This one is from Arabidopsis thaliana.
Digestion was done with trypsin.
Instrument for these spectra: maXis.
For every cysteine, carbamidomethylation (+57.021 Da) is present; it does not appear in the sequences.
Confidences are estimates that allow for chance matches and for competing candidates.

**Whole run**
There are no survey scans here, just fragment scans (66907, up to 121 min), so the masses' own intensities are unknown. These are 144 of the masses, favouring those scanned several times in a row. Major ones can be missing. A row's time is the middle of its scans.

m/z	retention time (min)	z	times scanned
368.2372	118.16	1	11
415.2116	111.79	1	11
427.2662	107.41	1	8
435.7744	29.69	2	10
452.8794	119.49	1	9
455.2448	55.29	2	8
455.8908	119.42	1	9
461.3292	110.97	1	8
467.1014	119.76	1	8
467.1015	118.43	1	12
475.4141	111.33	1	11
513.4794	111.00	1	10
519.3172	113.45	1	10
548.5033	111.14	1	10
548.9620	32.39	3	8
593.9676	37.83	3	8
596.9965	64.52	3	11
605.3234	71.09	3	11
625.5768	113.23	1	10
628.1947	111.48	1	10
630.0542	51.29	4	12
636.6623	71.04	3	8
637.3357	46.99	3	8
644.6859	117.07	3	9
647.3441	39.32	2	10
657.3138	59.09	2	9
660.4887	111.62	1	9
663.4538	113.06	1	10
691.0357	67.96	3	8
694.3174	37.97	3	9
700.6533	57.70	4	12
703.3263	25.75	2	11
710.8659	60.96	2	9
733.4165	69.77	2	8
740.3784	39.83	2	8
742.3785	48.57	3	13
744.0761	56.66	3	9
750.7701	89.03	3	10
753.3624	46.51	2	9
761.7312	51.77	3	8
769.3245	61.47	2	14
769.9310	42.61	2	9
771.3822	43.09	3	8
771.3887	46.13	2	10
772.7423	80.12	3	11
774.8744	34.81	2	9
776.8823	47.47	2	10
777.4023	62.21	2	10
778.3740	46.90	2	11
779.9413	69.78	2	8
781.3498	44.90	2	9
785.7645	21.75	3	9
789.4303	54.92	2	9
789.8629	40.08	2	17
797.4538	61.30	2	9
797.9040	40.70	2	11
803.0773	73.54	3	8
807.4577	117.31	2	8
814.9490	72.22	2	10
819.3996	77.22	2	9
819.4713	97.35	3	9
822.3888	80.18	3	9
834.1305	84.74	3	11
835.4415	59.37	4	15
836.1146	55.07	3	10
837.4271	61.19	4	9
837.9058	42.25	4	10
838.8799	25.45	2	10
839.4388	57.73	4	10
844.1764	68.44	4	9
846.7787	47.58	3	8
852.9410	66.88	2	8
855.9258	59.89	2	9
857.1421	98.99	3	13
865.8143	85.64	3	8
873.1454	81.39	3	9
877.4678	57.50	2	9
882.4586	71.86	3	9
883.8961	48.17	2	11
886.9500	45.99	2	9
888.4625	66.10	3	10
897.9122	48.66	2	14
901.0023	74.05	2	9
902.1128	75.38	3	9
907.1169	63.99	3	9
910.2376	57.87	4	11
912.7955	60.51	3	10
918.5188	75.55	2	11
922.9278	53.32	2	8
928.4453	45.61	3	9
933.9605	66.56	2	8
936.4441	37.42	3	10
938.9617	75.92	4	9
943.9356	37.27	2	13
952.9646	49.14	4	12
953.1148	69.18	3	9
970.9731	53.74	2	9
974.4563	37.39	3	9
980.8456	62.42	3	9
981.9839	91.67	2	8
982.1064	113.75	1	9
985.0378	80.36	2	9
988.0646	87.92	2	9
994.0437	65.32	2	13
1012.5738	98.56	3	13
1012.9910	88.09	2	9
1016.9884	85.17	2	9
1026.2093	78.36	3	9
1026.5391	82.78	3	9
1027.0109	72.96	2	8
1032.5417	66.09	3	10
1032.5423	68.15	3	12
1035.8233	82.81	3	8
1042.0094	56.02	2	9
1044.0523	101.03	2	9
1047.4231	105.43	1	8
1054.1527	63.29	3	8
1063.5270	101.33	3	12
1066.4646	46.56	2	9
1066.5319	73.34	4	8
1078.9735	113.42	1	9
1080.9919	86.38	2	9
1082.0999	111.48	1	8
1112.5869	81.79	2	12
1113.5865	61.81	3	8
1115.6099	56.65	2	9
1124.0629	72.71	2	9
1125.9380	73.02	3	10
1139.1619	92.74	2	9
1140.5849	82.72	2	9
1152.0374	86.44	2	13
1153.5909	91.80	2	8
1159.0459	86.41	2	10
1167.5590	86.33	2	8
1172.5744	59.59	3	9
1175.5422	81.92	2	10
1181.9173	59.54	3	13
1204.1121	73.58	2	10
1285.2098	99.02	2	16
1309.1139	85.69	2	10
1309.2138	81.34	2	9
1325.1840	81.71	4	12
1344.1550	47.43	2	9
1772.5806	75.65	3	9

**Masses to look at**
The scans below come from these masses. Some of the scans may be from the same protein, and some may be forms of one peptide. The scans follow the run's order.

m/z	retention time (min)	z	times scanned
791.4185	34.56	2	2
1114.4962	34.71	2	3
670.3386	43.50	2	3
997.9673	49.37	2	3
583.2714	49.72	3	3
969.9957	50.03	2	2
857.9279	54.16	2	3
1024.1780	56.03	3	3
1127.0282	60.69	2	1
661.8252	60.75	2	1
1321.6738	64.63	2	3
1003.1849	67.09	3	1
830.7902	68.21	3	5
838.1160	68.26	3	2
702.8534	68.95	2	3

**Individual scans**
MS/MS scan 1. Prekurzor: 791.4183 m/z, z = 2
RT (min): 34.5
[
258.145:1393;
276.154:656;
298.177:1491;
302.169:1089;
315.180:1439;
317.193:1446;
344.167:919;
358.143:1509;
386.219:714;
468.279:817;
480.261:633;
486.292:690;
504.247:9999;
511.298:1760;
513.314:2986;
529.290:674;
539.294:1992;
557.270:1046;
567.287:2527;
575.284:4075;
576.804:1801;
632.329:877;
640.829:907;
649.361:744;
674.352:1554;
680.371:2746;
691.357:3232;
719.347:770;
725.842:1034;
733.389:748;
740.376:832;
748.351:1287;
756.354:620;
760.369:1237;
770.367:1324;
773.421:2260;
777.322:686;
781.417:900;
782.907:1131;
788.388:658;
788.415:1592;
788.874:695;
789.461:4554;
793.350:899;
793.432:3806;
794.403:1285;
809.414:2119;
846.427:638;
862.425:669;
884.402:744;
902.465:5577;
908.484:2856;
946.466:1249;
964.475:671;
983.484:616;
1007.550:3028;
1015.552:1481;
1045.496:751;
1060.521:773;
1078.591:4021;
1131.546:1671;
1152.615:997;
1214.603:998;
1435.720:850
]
Matches:
#1 SITQHIEVVAPMEK	99%
Peaks accounted for:
| m/z | ion |
|---|---|
| 504.247 | y4 |
| 902.465 | y8 |
| 575.284 | y5 |
| 1078.591 | b10 |
| 691.357 | y12++ |
| 1007.550 | b9 |
| 908.484 | b8 |
| 680.371 | b6 |
| 567.287 | b5 |
| 773.421 | y7 |
| 809.414 | b7 |
| 539.294 | a5 |
| 576.804 | y10++ |
| 674.352 | y6 |
| 358.143 | int PME |
| 1015.552 | y9 |
| 258.145 | y2-H2O |
| 782.907 | prec-NH3++ |
| 302.169 | b3 |
| 557.270 | y5-H2O |
| 1152.615 | y10 |
| 640.829 | y11++ |
| 781.417 | a7 |
| 632.329 | y11-NH3++ |
| 1435.720 | b13 |
| 276.154 | y2 |

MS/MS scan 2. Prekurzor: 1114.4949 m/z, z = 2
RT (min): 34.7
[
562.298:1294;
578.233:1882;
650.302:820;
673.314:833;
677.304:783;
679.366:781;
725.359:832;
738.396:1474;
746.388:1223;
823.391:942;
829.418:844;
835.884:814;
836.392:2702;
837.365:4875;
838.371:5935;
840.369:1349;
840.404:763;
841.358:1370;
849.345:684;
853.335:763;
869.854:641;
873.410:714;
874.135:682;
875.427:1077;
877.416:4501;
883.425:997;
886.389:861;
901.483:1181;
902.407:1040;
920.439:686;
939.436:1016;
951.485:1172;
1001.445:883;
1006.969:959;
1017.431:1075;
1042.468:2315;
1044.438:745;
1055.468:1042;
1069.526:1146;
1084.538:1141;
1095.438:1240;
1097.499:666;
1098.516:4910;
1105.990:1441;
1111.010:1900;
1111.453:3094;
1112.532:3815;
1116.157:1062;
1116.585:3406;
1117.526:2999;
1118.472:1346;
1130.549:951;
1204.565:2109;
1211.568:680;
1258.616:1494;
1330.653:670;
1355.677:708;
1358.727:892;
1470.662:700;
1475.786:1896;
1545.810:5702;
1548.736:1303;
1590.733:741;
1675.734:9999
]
Matches:
#1 SGPPYSNGAAN[+0.9840]GVGDSAYGAASTR	70%
#2 SGPPYSN[+0.9840]GAANGVGDSAYGAASTR	5%
#3 none of these	25%
These differ only in where the modification sits.
Fragments explained for the first candidate:
| m/z | ion |
|---|---|
| 1042.468 | y22++ |
| 1105.990 | prec-NH3++ |
| 562.298 | y6 |
| 1017.431 | b11 |
| 1055.468 | y11 |
| 902.407 | b10 |
| 883.425 | y9 |
| 725.359 | y7 |
| 1211.568 | y13 |

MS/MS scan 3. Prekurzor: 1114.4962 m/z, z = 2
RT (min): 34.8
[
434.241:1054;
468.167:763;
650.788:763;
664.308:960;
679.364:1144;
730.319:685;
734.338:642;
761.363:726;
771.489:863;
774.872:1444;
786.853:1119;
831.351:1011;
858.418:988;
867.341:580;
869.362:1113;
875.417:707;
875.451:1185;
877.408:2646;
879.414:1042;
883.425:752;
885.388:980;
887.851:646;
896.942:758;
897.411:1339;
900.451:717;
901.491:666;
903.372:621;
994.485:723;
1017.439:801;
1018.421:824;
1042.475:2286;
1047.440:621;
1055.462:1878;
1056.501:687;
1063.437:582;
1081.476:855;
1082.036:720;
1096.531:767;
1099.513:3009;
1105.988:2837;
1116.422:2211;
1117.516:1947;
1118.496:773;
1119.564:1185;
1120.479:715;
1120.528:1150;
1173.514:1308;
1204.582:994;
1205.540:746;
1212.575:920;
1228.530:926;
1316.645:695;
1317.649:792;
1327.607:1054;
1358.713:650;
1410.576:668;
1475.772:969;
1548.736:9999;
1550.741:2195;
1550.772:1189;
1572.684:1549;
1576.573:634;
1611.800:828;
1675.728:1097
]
Matches:
#1 SGPPYSN[+0.9840]GAANGVGDSAYGAASTR	40%
#2 SGPPYSNGAAN[+0.9840]GVGDSAYGAASTR	20%
#3 none of these	40%
These differ only in where the modification sits.
Fragments explained for the first candidate:
| m/z | ion |
|---|---|
| 1105.988 | prec-NH3++ |
| 1042.475 | y22++ |
| 1055.462 | y11 |
| 1173.514 | b13 |
| 434.241 | y4 |
| 885.388 | b10-H2O |
| 1017.439 | b11 |
| 883.425 | y9 |
| 734.338 | y16++ |
| 903.372 | b10 |

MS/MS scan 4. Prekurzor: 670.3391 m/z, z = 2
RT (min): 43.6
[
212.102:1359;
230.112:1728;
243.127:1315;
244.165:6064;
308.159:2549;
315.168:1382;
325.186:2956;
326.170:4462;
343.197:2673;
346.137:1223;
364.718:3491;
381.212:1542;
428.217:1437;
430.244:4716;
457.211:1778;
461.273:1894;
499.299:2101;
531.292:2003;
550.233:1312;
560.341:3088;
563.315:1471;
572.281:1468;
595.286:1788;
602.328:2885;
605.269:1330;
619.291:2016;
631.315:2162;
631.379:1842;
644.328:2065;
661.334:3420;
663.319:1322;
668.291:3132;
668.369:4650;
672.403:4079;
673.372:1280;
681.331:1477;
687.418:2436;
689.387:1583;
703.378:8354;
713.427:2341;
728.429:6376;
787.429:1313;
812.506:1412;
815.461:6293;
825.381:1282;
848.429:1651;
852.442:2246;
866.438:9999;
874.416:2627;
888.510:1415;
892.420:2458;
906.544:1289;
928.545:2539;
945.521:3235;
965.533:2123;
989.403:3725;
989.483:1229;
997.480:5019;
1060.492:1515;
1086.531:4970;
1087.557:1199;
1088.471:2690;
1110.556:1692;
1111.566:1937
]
Matches:
#1 QTLMYTATWPK	99%
Peaks accounted for:
| m/z | ion |
|---|---|
| 866.438 | y7 |
| 703.378 | y6 |
| 244.165 | y2 |
| 997.480 | y8 |
| 430.244 | y3 |
| 326.170 | b3-NH3 |
| 661.334 | prec-H2O++ |
| 325.186 | b3-H2O |
| 602.328 | y5 |
| 343.197 | b3 |
| 892.420 | b8-H2O |
| 619.291 | b5-H2O |
| 531.292 | y4 |
| 1111.566 | y9 13C |
| 457.211 | b4-NH3 |
| 230.112 | b2 |
| 1110.556 | y9 |
| 848.429 | y7-H2O |
| 212.102 | b2-H2O |

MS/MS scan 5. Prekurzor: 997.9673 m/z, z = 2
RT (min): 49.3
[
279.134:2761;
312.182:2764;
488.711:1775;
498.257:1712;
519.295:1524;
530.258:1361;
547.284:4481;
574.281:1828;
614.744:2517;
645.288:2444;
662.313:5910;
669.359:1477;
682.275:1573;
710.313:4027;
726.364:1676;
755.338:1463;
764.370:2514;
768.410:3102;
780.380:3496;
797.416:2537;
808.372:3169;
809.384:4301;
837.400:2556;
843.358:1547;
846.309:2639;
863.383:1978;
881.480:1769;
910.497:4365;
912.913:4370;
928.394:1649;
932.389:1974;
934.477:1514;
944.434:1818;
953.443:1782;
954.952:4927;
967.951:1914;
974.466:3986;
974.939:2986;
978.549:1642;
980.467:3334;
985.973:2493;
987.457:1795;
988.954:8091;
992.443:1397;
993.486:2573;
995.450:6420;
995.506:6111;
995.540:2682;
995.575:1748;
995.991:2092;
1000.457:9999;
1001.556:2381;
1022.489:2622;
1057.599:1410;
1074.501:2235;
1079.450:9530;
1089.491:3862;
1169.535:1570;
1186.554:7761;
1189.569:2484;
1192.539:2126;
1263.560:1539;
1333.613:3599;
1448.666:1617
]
Matches:
#1 AVVNYDFPN[+0.9840]GVEDYVHR	98%
Peaks accounted for:
| m/z | ion |
|---|---|
| 988.954 | prec-H2O++ |
| 1186.554 | y10 |
| 662.313 | b6 |
| 547.284 | b5 |
| 912.913 | y15++ |
| 809.384 | b7 |
| 974.466 | y8 |
| 1089.491 | y9 |
| 1333.613 | y11 |
| 312.182 | y2 |
| 645.288 | b6-NH3 |
| 863.383 | y14++ |
| 953.443 | y16-H2O++ |
| 1448.666 | y12 |
| 1169.535 | y10-NH3 |
| 519.295 | a5 |
| 530.258 | b5-NH3 |

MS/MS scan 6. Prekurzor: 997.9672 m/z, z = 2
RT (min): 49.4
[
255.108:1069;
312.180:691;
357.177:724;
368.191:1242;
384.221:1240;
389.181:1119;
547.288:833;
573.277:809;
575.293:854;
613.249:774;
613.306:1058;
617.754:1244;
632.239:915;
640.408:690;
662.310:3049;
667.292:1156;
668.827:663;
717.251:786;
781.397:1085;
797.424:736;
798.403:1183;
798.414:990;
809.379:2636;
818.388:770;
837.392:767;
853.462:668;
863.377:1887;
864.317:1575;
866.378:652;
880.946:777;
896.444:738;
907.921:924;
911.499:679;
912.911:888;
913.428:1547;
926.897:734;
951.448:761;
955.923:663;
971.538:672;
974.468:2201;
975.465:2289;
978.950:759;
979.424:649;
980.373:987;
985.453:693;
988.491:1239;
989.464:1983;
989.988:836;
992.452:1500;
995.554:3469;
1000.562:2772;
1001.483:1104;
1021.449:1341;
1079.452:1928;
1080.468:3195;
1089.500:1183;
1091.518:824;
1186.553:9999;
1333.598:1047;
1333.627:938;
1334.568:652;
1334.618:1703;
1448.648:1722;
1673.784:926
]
The same precursor as scan 5 and at about the same time. Shared peaks include that scan's y2, y8, y9, y10, y11, y12, y14++ and y15++.
Matches:
#1 AVVNYDFPN[+0.9840]GVEDYVHR	95%
Peaks accounted for:
| m/z | ion |
|---|---|
| 1186.553 | y10 |
| 662.310 | b6 |
| 809.379 | b7 |
| 975.465 | y8 13C |
| 974.468 | y8 |
| 989.464 | prec-NH3++ |
| 863.377 | y14++ |
| 1448.648 | y12 |
| 1021.449 | b9 |
| 384.221 | b4 |
| 1089.500 | y9 |
| 1333.627 | y11 |
| 912.911 | y15++ |
| 547.288 | b5 |
| 613.249 | int PN[+0.9840]GVED |
| 818.388 | y6 |
| 312.180 | y2 |

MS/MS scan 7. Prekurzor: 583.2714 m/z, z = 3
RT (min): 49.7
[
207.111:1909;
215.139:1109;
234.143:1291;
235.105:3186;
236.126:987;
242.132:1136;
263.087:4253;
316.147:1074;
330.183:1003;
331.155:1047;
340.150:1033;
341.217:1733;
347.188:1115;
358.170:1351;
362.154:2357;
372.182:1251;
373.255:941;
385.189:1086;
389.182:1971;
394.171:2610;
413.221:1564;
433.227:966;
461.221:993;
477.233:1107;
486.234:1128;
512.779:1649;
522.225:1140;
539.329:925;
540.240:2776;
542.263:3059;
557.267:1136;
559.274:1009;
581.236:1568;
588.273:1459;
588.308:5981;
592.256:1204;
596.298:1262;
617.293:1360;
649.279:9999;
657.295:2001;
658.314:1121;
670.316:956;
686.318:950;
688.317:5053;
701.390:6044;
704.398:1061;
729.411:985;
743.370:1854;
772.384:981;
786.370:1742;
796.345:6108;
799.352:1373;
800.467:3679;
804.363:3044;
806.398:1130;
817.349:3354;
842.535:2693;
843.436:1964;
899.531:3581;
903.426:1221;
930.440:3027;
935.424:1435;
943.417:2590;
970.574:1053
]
Matches:
#1 AGATGQAFTFFGDQDSK	99%
Peaks accounted for:
| m/z | ion |
|---|---|
| 649.279 | y6 |
| 796.345 | y7 |
| 540.240 | b7-NH3 |
| 943.417 | y8 |
| 935.424 | b10-NH3 |
| 358.170 | b5 |
| 234.143 | y2 |
| 592.256 | y5 |
| 557.267 | b7 |
| 486.234 | b6 |
| 477.233 | y4 |
| 331.155 | y3-H2O |
| 686.318 | b8-H2O |

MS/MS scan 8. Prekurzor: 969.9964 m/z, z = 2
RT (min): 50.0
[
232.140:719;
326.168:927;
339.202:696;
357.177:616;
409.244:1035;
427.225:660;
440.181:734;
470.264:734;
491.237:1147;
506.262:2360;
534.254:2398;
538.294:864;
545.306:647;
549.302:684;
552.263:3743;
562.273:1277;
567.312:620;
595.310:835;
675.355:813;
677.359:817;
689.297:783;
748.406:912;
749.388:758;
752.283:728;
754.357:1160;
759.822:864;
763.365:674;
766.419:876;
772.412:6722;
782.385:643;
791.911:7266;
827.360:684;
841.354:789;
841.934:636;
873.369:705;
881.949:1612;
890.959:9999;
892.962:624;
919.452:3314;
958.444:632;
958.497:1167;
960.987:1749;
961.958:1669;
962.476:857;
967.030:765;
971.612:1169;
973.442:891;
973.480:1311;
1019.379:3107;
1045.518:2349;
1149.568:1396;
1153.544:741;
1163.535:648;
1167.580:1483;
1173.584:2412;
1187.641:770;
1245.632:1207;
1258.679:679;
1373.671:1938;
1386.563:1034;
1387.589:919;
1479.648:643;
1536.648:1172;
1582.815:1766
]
Matches:
#1 SAPTPIQAQSWPIAMQGR	99%
Peaks accounted for:
| m/z | ion |
|---|---|
| 890.959 | y16++ |
| 791.911 | y14++ |
| 772.412 | y7 |
| 1173.584 | y10 |
| 1045.518 | y9 |
| 1582.815 | y14 |
| 960.987 | prec-H2O++ |
| 881.949 | y16-H2O++ |
| 1167.580 | b11 |
| 1149.568 | b11-H2O |
| 562.273 | y5 |
| 958.497 | y8 |
| 491.237 | y4 |
| 409.244 | int PTPI |
| 748.406 | b8-H2O |
| 766.419 | b8 |
| 677.359 | b7-H2O |
| 675.355 | y6 |
| 749.388 | b8-NH3 |
| 232.140 | y2 |
| 339.202 | int PIQ |
| 549.302 | b6-H2O |
| 567.312 | b6 |
| 357.177 | b4 |

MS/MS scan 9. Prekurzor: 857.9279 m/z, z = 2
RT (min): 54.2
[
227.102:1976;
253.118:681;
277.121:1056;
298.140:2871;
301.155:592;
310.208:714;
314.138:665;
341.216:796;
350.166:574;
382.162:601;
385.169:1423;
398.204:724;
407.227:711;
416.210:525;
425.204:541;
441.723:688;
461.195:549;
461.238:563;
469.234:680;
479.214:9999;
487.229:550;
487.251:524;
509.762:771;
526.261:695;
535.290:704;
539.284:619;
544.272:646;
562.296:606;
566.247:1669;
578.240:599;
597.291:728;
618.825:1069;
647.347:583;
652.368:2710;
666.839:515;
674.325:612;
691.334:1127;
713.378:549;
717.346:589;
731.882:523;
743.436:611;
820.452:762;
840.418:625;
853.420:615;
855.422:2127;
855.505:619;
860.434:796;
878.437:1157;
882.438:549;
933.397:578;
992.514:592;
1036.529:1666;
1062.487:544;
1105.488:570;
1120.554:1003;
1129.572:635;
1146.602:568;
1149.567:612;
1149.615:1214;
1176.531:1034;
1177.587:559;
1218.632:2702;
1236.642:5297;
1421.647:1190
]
Matches:
#1 VPLPSSAPASELSPEAY	99%
Peaks accounted for:
| m/z | ion |
|---|---|
| 479.214 | y4 |
| 1236.642 | b13 |
| 298.140 | int PEA |
| 652.368 | b7 |
| 1218.632 | b13-H2O |
| 227.102 | int PE |
| 566.247 | y5 |
| 1036.529 | b11 |
| 385.169 | int PASE |
| 1149.615 | b12 |
| 820.452 | b9 |
| 310.208 | b3 |
| 253.118 | y2 |
| 382.162 | y3 |
| 461.195 | y4-H2O |

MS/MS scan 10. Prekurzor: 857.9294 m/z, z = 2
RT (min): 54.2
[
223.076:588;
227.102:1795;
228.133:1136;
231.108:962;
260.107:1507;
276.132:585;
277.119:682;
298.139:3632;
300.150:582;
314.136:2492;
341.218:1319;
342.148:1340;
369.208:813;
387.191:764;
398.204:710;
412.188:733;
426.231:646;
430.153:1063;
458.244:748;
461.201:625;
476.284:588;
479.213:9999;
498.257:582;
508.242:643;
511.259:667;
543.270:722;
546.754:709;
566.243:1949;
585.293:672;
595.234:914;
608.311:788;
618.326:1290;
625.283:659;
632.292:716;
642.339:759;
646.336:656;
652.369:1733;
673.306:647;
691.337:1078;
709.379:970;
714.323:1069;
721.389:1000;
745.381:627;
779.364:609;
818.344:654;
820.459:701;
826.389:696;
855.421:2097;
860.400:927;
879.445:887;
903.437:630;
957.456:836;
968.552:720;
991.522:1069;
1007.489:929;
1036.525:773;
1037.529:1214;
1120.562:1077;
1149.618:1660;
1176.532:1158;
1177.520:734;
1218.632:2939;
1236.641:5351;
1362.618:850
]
Same precursor as scan 9 and at about the same time. Shared peaks include that scan's b7, b9, b11, b12, b13, y4 and y5.
Matches:
#1 VPLPSSAPASELSPEAY	90%
Peaks accounted for:
| m/z | ion |
|---|---|
| 479.213 | y4 |
| 1236.641 | b13 |
| 298.139 | int PEA |
| 1218.632 | b13-H2O |
| 314.136 | int SPE |
| 566.243 | y5 |
| 652.369 | b7 |
| 1149.618 | b12 |
| 1036.525 | b11 |
| 820.459 | b9 |
| 461.201 | y4-H2O |
| 476.284 | b5-H2O |
| 498.257 | int PASEL |

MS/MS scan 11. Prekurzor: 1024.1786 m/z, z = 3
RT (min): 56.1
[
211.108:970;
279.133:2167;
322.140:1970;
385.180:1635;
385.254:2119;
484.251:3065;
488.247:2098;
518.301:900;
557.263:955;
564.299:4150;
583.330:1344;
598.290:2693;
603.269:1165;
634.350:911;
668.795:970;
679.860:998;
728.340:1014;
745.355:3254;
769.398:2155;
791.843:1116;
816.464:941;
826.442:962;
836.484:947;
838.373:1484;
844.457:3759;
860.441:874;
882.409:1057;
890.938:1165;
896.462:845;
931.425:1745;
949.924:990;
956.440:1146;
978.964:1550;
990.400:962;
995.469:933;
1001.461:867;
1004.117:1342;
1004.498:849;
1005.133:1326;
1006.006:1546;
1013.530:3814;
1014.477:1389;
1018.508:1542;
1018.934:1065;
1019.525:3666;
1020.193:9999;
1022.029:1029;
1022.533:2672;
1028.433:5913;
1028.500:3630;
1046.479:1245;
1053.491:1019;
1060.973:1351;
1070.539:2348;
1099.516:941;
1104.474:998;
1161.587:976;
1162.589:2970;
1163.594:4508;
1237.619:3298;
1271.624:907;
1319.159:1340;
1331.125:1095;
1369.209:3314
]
Matches:
#1 TGYLYFWNPETNVTQYEKPTPSLPPK	60%
#2 none of these	40%
Peaks accounted for:
| m/z | ion |
|---|---|
| 1028.433 | b8-NH3 |
| 1163.594 | y20++ |
| 1013.530 | y18++ |
| 745.355 | b6 |
| 598.290 | b5 |
| 1070.539 | y19++ |
| 322.140 | b3 |
| 931.425 | b7 |
| 1018.508 | prec-NH3+++ |
| 836.484 | y8 |

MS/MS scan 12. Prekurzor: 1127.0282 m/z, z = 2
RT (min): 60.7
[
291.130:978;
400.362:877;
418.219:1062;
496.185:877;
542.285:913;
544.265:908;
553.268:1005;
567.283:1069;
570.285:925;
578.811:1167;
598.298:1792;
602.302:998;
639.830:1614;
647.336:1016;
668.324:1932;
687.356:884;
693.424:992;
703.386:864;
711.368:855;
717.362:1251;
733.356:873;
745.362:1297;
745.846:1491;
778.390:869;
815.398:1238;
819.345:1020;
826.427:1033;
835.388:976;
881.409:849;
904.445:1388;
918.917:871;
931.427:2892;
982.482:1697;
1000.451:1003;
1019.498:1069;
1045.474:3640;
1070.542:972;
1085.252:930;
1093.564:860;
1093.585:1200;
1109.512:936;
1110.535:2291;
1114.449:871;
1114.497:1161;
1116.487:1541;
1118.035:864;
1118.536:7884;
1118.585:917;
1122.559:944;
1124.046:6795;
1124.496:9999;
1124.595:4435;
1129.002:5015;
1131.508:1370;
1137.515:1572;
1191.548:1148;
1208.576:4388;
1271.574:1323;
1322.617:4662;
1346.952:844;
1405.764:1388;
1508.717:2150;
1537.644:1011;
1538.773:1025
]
Matches:
#1 TGYLYFWNPETNVTQYEK	85%
#2 none of these	15%
Peaks accounted for:
| m/z | ion |
|---|---|
| 1322.617 | y11 |
| 1208.576 | y10 |
| 1045.474 | b8 |
| 931.427 | b7 |
| 1508.717 | y12 |
| 668.324 | y5 |
| 982.482 | y8 |
| 745.846 | y12-H2O++ |
| 1271.574 | b10 |
| 745.362 | b6 |
| 717.362 | a6 |
| 1191.548 | y10-NH3 |
| 567.283 | y4 |
| 1118.035 | prec-H2O++ |

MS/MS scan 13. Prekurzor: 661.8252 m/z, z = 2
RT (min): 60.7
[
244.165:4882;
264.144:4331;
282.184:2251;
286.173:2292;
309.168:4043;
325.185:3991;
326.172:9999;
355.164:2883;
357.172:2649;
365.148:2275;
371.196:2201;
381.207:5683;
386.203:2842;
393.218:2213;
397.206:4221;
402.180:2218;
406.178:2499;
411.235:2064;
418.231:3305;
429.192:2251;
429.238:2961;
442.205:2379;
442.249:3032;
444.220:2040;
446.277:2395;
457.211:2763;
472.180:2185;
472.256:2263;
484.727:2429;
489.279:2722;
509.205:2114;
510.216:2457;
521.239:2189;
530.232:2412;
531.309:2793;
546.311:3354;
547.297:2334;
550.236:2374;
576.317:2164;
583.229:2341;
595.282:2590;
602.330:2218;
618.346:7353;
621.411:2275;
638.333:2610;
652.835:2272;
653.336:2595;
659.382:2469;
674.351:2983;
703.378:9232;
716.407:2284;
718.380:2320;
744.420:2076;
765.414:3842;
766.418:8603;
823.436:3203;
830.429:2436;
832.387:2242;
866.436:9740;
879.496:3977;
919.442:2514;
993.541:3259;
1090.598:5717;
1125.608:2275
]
Against scan 4, this peptide measures about 17.03 Da lighter. Shared peaks include scan 4's y2, y5, y6 and y7. Shifted by that mass: that scan's b3 to 326.172.
Matches:
#1 [-17.0265]-QTLMYTATWPK	99%
Peaks accounted for:
| m/z | ion |
|---|---|
| 326.172 | b3 |
| 866.436 | y7 |
| 703.378 | y6 |
| 244.165 | y2 |
| 457.211 | b4 |
| 602.330 | y5 |

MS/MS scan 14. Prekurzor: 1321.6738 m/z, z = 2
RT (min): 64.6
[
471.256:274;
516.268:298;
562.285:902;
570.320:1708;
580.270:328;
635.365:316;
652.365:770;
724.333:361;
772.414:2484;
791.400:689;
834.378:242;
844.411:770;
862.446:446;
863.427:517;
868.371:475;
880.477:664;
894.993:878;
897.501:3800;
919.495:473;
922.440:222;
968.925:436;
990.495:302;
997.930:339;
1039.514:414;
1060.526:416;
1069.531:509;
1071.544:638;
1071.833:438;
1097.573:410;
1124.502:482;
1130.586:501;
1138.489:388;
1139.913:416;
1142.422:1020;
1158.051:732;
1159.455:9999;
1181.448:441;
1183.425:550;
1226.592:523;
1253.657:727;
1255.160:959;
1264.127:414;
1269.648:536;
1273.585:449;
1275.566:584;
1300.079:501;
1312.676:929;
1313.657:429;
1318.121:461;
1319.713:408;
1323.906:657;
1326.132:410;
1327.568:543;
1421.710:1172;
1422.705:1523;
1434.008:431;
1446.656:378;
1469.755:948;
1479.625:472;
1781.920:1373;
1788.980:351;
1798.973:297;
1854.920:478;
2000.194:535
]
Compared with scan 8, the neutral mass is about 703.35 Da heavier. Shared peaks include scan 8's y5 and y7. Moved by the same mass: scan 8's b4 to 1060.526 (b11 here), b8 to 1469.755 (b15 here).
Matches:
#1 EVLSAGFSAPTPIQAQSWPIAMQGR	90%
Peaks accounted for:
| m/z | ion |
|---|---|
| 772.414 | y7 |
| 1469.755 | b15 |
| 1312.676 | prec-H2O++ |
| 562.285 | y5 |
| 844.411 | b9-H2O |
| 791.400 | b8 |
| 1226.592 | y11-H2O |
| 862.446 | b9 |
| 1060.526 | b11 |

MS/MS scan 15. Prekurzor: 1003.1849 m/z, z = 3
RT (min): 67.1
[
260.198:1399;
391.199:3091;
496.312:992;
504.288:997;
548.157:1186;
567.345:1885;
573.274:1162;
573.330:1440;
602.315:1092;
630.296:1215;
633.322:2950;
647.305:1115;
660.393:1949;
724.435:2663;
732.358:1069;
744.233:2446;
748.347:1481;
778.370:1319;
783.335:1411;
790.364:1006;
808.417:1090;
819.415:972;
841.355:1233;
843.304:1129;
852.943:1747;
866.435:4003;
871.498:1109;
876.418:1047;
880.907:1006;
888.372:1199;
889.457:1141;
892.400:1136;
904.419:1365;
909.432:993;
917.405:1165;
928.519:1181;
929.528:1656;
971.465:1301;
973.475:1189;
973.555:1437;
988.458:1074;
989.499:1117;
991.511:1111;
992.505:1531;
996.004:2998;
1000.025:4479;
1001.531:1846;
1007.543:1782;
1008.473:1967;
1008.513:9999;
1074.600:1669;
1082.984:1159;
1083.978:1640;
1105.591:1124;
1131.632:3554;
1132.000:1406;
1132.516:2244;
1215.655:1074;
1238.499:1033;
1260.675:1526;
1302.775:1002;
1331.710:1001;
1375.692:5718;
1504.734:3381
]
Matches:
#1 HEITVSGGQVPPPLMSFEATGFPPELLR selected as M+1	80%
#2 none of these	20%
Peaks accounted for:
| m/z | ion |
|---|---|
| 1008.513 | b10 |
| 1000.025 | y18++ |
| 391.199 | b8++ |
| 724.435 | y6 |
| 929.528 | y8 13C |
| 928.519 | y8 |
| 889.457 | b17++ |
| 892.400 | b9-NH3 |
| 989.499 | b19++ |
| 991.511 | y18-NH3++ |
| 871.498 | y7 |
| 909.432 | b9 |

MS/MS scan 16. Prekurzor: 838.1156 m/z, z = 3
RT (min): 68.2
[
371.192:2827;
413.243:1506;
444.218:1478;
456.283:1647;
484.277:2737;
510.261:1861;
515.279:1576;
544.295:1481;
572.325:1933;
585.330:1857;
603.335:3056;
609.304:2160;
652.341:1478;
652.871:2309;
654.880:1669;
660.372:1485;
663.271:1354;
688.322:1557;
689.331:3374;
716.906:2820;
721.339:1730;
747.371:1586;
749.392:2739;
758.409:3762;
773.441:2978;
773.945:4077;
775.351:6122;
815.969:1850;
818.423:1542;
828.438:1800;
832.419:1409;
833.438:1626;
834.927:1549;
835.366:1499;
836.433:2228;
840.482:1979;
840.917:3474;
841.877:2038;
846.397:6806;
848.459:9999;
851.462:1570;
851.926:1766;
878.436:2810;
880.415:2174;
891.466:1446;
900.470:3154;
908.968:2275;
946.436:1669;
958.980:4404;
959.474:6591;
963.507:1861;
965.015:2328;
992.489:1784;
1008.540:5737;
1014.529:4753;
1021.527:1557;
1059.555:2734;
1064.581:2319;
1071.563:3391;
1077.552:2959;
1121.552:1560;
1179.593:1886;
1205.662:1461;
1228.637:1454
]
Matches:
#1 IAADLLVNPAQVNIGNVDELVANK, carrying a sodium ion in place of a proton (+21.982 Da) at an undetermined site	25%
#2 none of these	75%
Peaks accounted for:
| m/z | ion |
|---|---|
| 1071.563 | y20++ |
| 371.192 | b4 |
| 484.277 | b5 |
| 908.968 | y17++ |
| 851.926 | y16++ |
| 456.283 | a5 |
| 891.466 | y8-H2O |

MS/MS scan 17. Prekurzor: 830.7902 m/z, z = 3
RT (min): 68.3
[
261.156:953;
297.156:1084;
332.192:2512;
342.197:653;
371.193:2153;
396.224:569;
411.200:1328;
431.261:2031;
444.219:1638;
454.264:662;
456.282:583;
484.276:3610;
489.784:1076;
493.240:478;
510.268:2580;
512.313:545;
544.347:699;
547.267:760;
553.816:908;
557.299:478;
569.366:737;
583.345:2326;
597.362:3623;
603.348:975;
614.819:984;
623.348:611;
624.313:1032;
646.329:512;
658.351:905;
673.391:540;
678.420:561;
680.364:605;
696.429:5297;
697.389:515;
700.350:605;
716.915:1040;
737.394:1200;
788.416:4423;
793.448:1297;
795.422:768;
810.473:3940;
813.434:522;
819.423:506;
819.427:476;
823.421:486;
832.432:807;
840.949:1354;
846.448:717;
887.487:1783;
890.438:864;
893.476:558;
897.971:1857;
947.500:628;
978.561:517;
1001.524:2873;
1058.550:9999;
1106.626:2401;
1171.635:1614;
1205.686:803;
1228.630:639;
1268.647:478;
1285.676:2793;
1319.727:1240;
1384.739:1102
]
Matches:
#1 IAADLLVNPAQVNIGNVDELVANK	99%
Peaks accounted for:
| m/z | ion |
|---|---|
| 1058.550 | y10 |
| 696.429 | b7 |
| 788.416 | y7 |
| 810.473 | b8 |
| 597.362 | b6 |
| 484.276 | b5 |
| 1001.524 | y9 |
| 1285.676 | y12 |
| 510.268 | int PAQVN |
| 332.192 | y3 |
| 1106.626 | b11 |
| 371.193 | b4 |
| 431.261 | y4 |
| 897.971 | y17++ |
| 887.487 | y8 |
| 1171.635 | y11 |
| 840.949 | y16++ |
| 411.200 | int NPAQ |
| 793.448 | b8-NH3 |
| 1319.727 | b13 |
| 1384.739 | y13 |
| 297.156 | int PAQ |
| 261.156 | y2 |
| 832.432 | y16-NH3++ |
| 1205.686 | b12 |
| 569.366 | a6 |
| 544.347 | y5 |
| 947.500 | y18++ |
| 623.348 | int PAQVNI |
| 456.282 | a5 |
| 396.224 | int PAQV |
| 678.420 | b7-H2O |
| 673.391 | y6 |
| 978.561 | b10 |
| 1268.647 | y12-NH3 |
Probable co-eluting peptide: LDGVDSLLSIVQM[+15.9949]PR (2+, m/z 829.94): y4 547.267, b7 700.350, b8 813.434, y7 846.448

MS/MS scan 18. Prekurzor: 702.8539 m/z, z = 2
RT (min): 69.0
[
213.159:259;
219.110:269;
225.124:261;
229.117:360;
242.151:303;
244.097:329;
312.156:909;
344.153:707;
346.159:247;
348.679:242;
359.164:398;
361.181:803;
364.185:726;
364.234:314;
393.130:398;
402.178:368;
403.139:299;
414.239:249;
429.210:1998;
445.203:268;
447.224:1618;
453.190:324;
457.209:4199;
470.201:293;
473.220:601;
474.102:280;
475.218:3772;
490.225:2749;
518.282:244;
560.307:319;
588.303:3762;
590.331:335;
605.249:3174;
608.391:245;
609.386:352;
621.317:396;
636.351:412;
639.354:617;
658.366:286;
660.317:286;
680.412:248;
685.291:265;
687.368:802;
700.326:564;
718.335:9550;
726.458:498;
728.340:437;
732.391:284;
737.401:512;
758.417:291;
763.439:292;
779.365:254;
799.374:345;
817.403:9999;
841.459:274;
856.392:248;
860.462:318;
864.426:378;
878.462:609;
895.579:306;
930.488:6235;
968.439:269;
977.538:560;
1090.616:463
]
Matches:
#1 [-17.0265]-QISYLVLDEADR	99%
Peaks accounted for:
| m/z | ion |
|---|---|
| 817.403 | y7 |
| 718.335 | y6 |
| 930.488 | y8 |
| 457.209 | b4-H2O |
| 475.218 | b4 |
| 588.303 | b5 |
| 605.249 | y5 |
| 490.225 | y4 |
| 447.224 | a4 |
| 312.156 | b3 |
| 361.181 | y3 |
| 687.368 | b6 |
| 364.185 | int ISY |
| 344.153 | y3-NH3 |
| 700.326 | y6-H2O |
| 229.117 | int LD |
| 560.307 | a5 |
| 225.124 | b2 |
| 213.159 | int LV |

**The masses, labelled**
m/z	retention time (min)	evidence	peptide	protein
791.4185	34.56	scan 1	SITQHIEVVAPMEK	RH14
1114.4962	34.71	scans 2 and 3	SGPPYSNGAAN[+0.9840]GVGDSAYGAASTR (uncertain)	RH14, if the peptide is right
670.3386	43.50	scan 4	QTLMYTATWPK	RH14 (or a close relative)
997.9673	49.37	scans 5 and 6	AVVNYDFPN[+0.9840]GVEDYVHR	RH14
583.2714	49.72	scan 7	AGATGQAFTFFGDQDSK	RH14
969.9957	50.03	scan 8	SAPTPIQAQSWPIAMQGR	RH14
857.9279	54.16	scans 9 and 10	VPLPSSAPASELSPEAY	RH14
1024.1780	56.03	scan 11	TGYLYFWNPETNVTQYEKPTPSLPPK (uncertain)	RH14, if the peptide is right
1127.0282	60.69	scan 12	TGYLYFWNPETNVTQYEK	RH14
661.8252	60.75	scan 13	[-17.0265]-QTLMYTATWPK	RH14 (or a close relative)
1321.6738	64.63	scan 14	EVLSAGFSAPTPIQAQSWPIAMQGR	RH14
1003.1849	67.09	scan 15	HEITVSGGQVPPPLMSFEATGFPPELLR selected as M+1 (uncertain)	RH14, if the peptide is right
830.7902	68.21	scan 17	IAADLLVNPAQVNIGNVDELVANK	RH14 (or a close relative)
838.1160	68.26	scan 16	IAADLLVNPAQVNIGNVDELVANK, carrying a sodium ion in place of a proton (+21.982 Da) at an undetermined site (only a guess)	RH14 (or a close relative), if the peptide is right
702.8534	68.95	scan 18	[-17.0265]-QISYLVLDEADR	RH14

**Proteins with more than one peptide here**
- Scans 1, 4, 5, 6, 7, 8, 9, 10, 12, 13, 14, 17 and 18: 10 peptides of DEAD-box ATP-dependent RNA helicase 14 (RH14, Q8H136). These scans cover residues 31-48, 124-140, 172-196, 304-315, 337-347, 352-389, 473-489 and 496-512 of its 619 residues. 2 of the peptides could also come from a close relative. Scans 2, 3, 11, 15 and 16 may belong here too.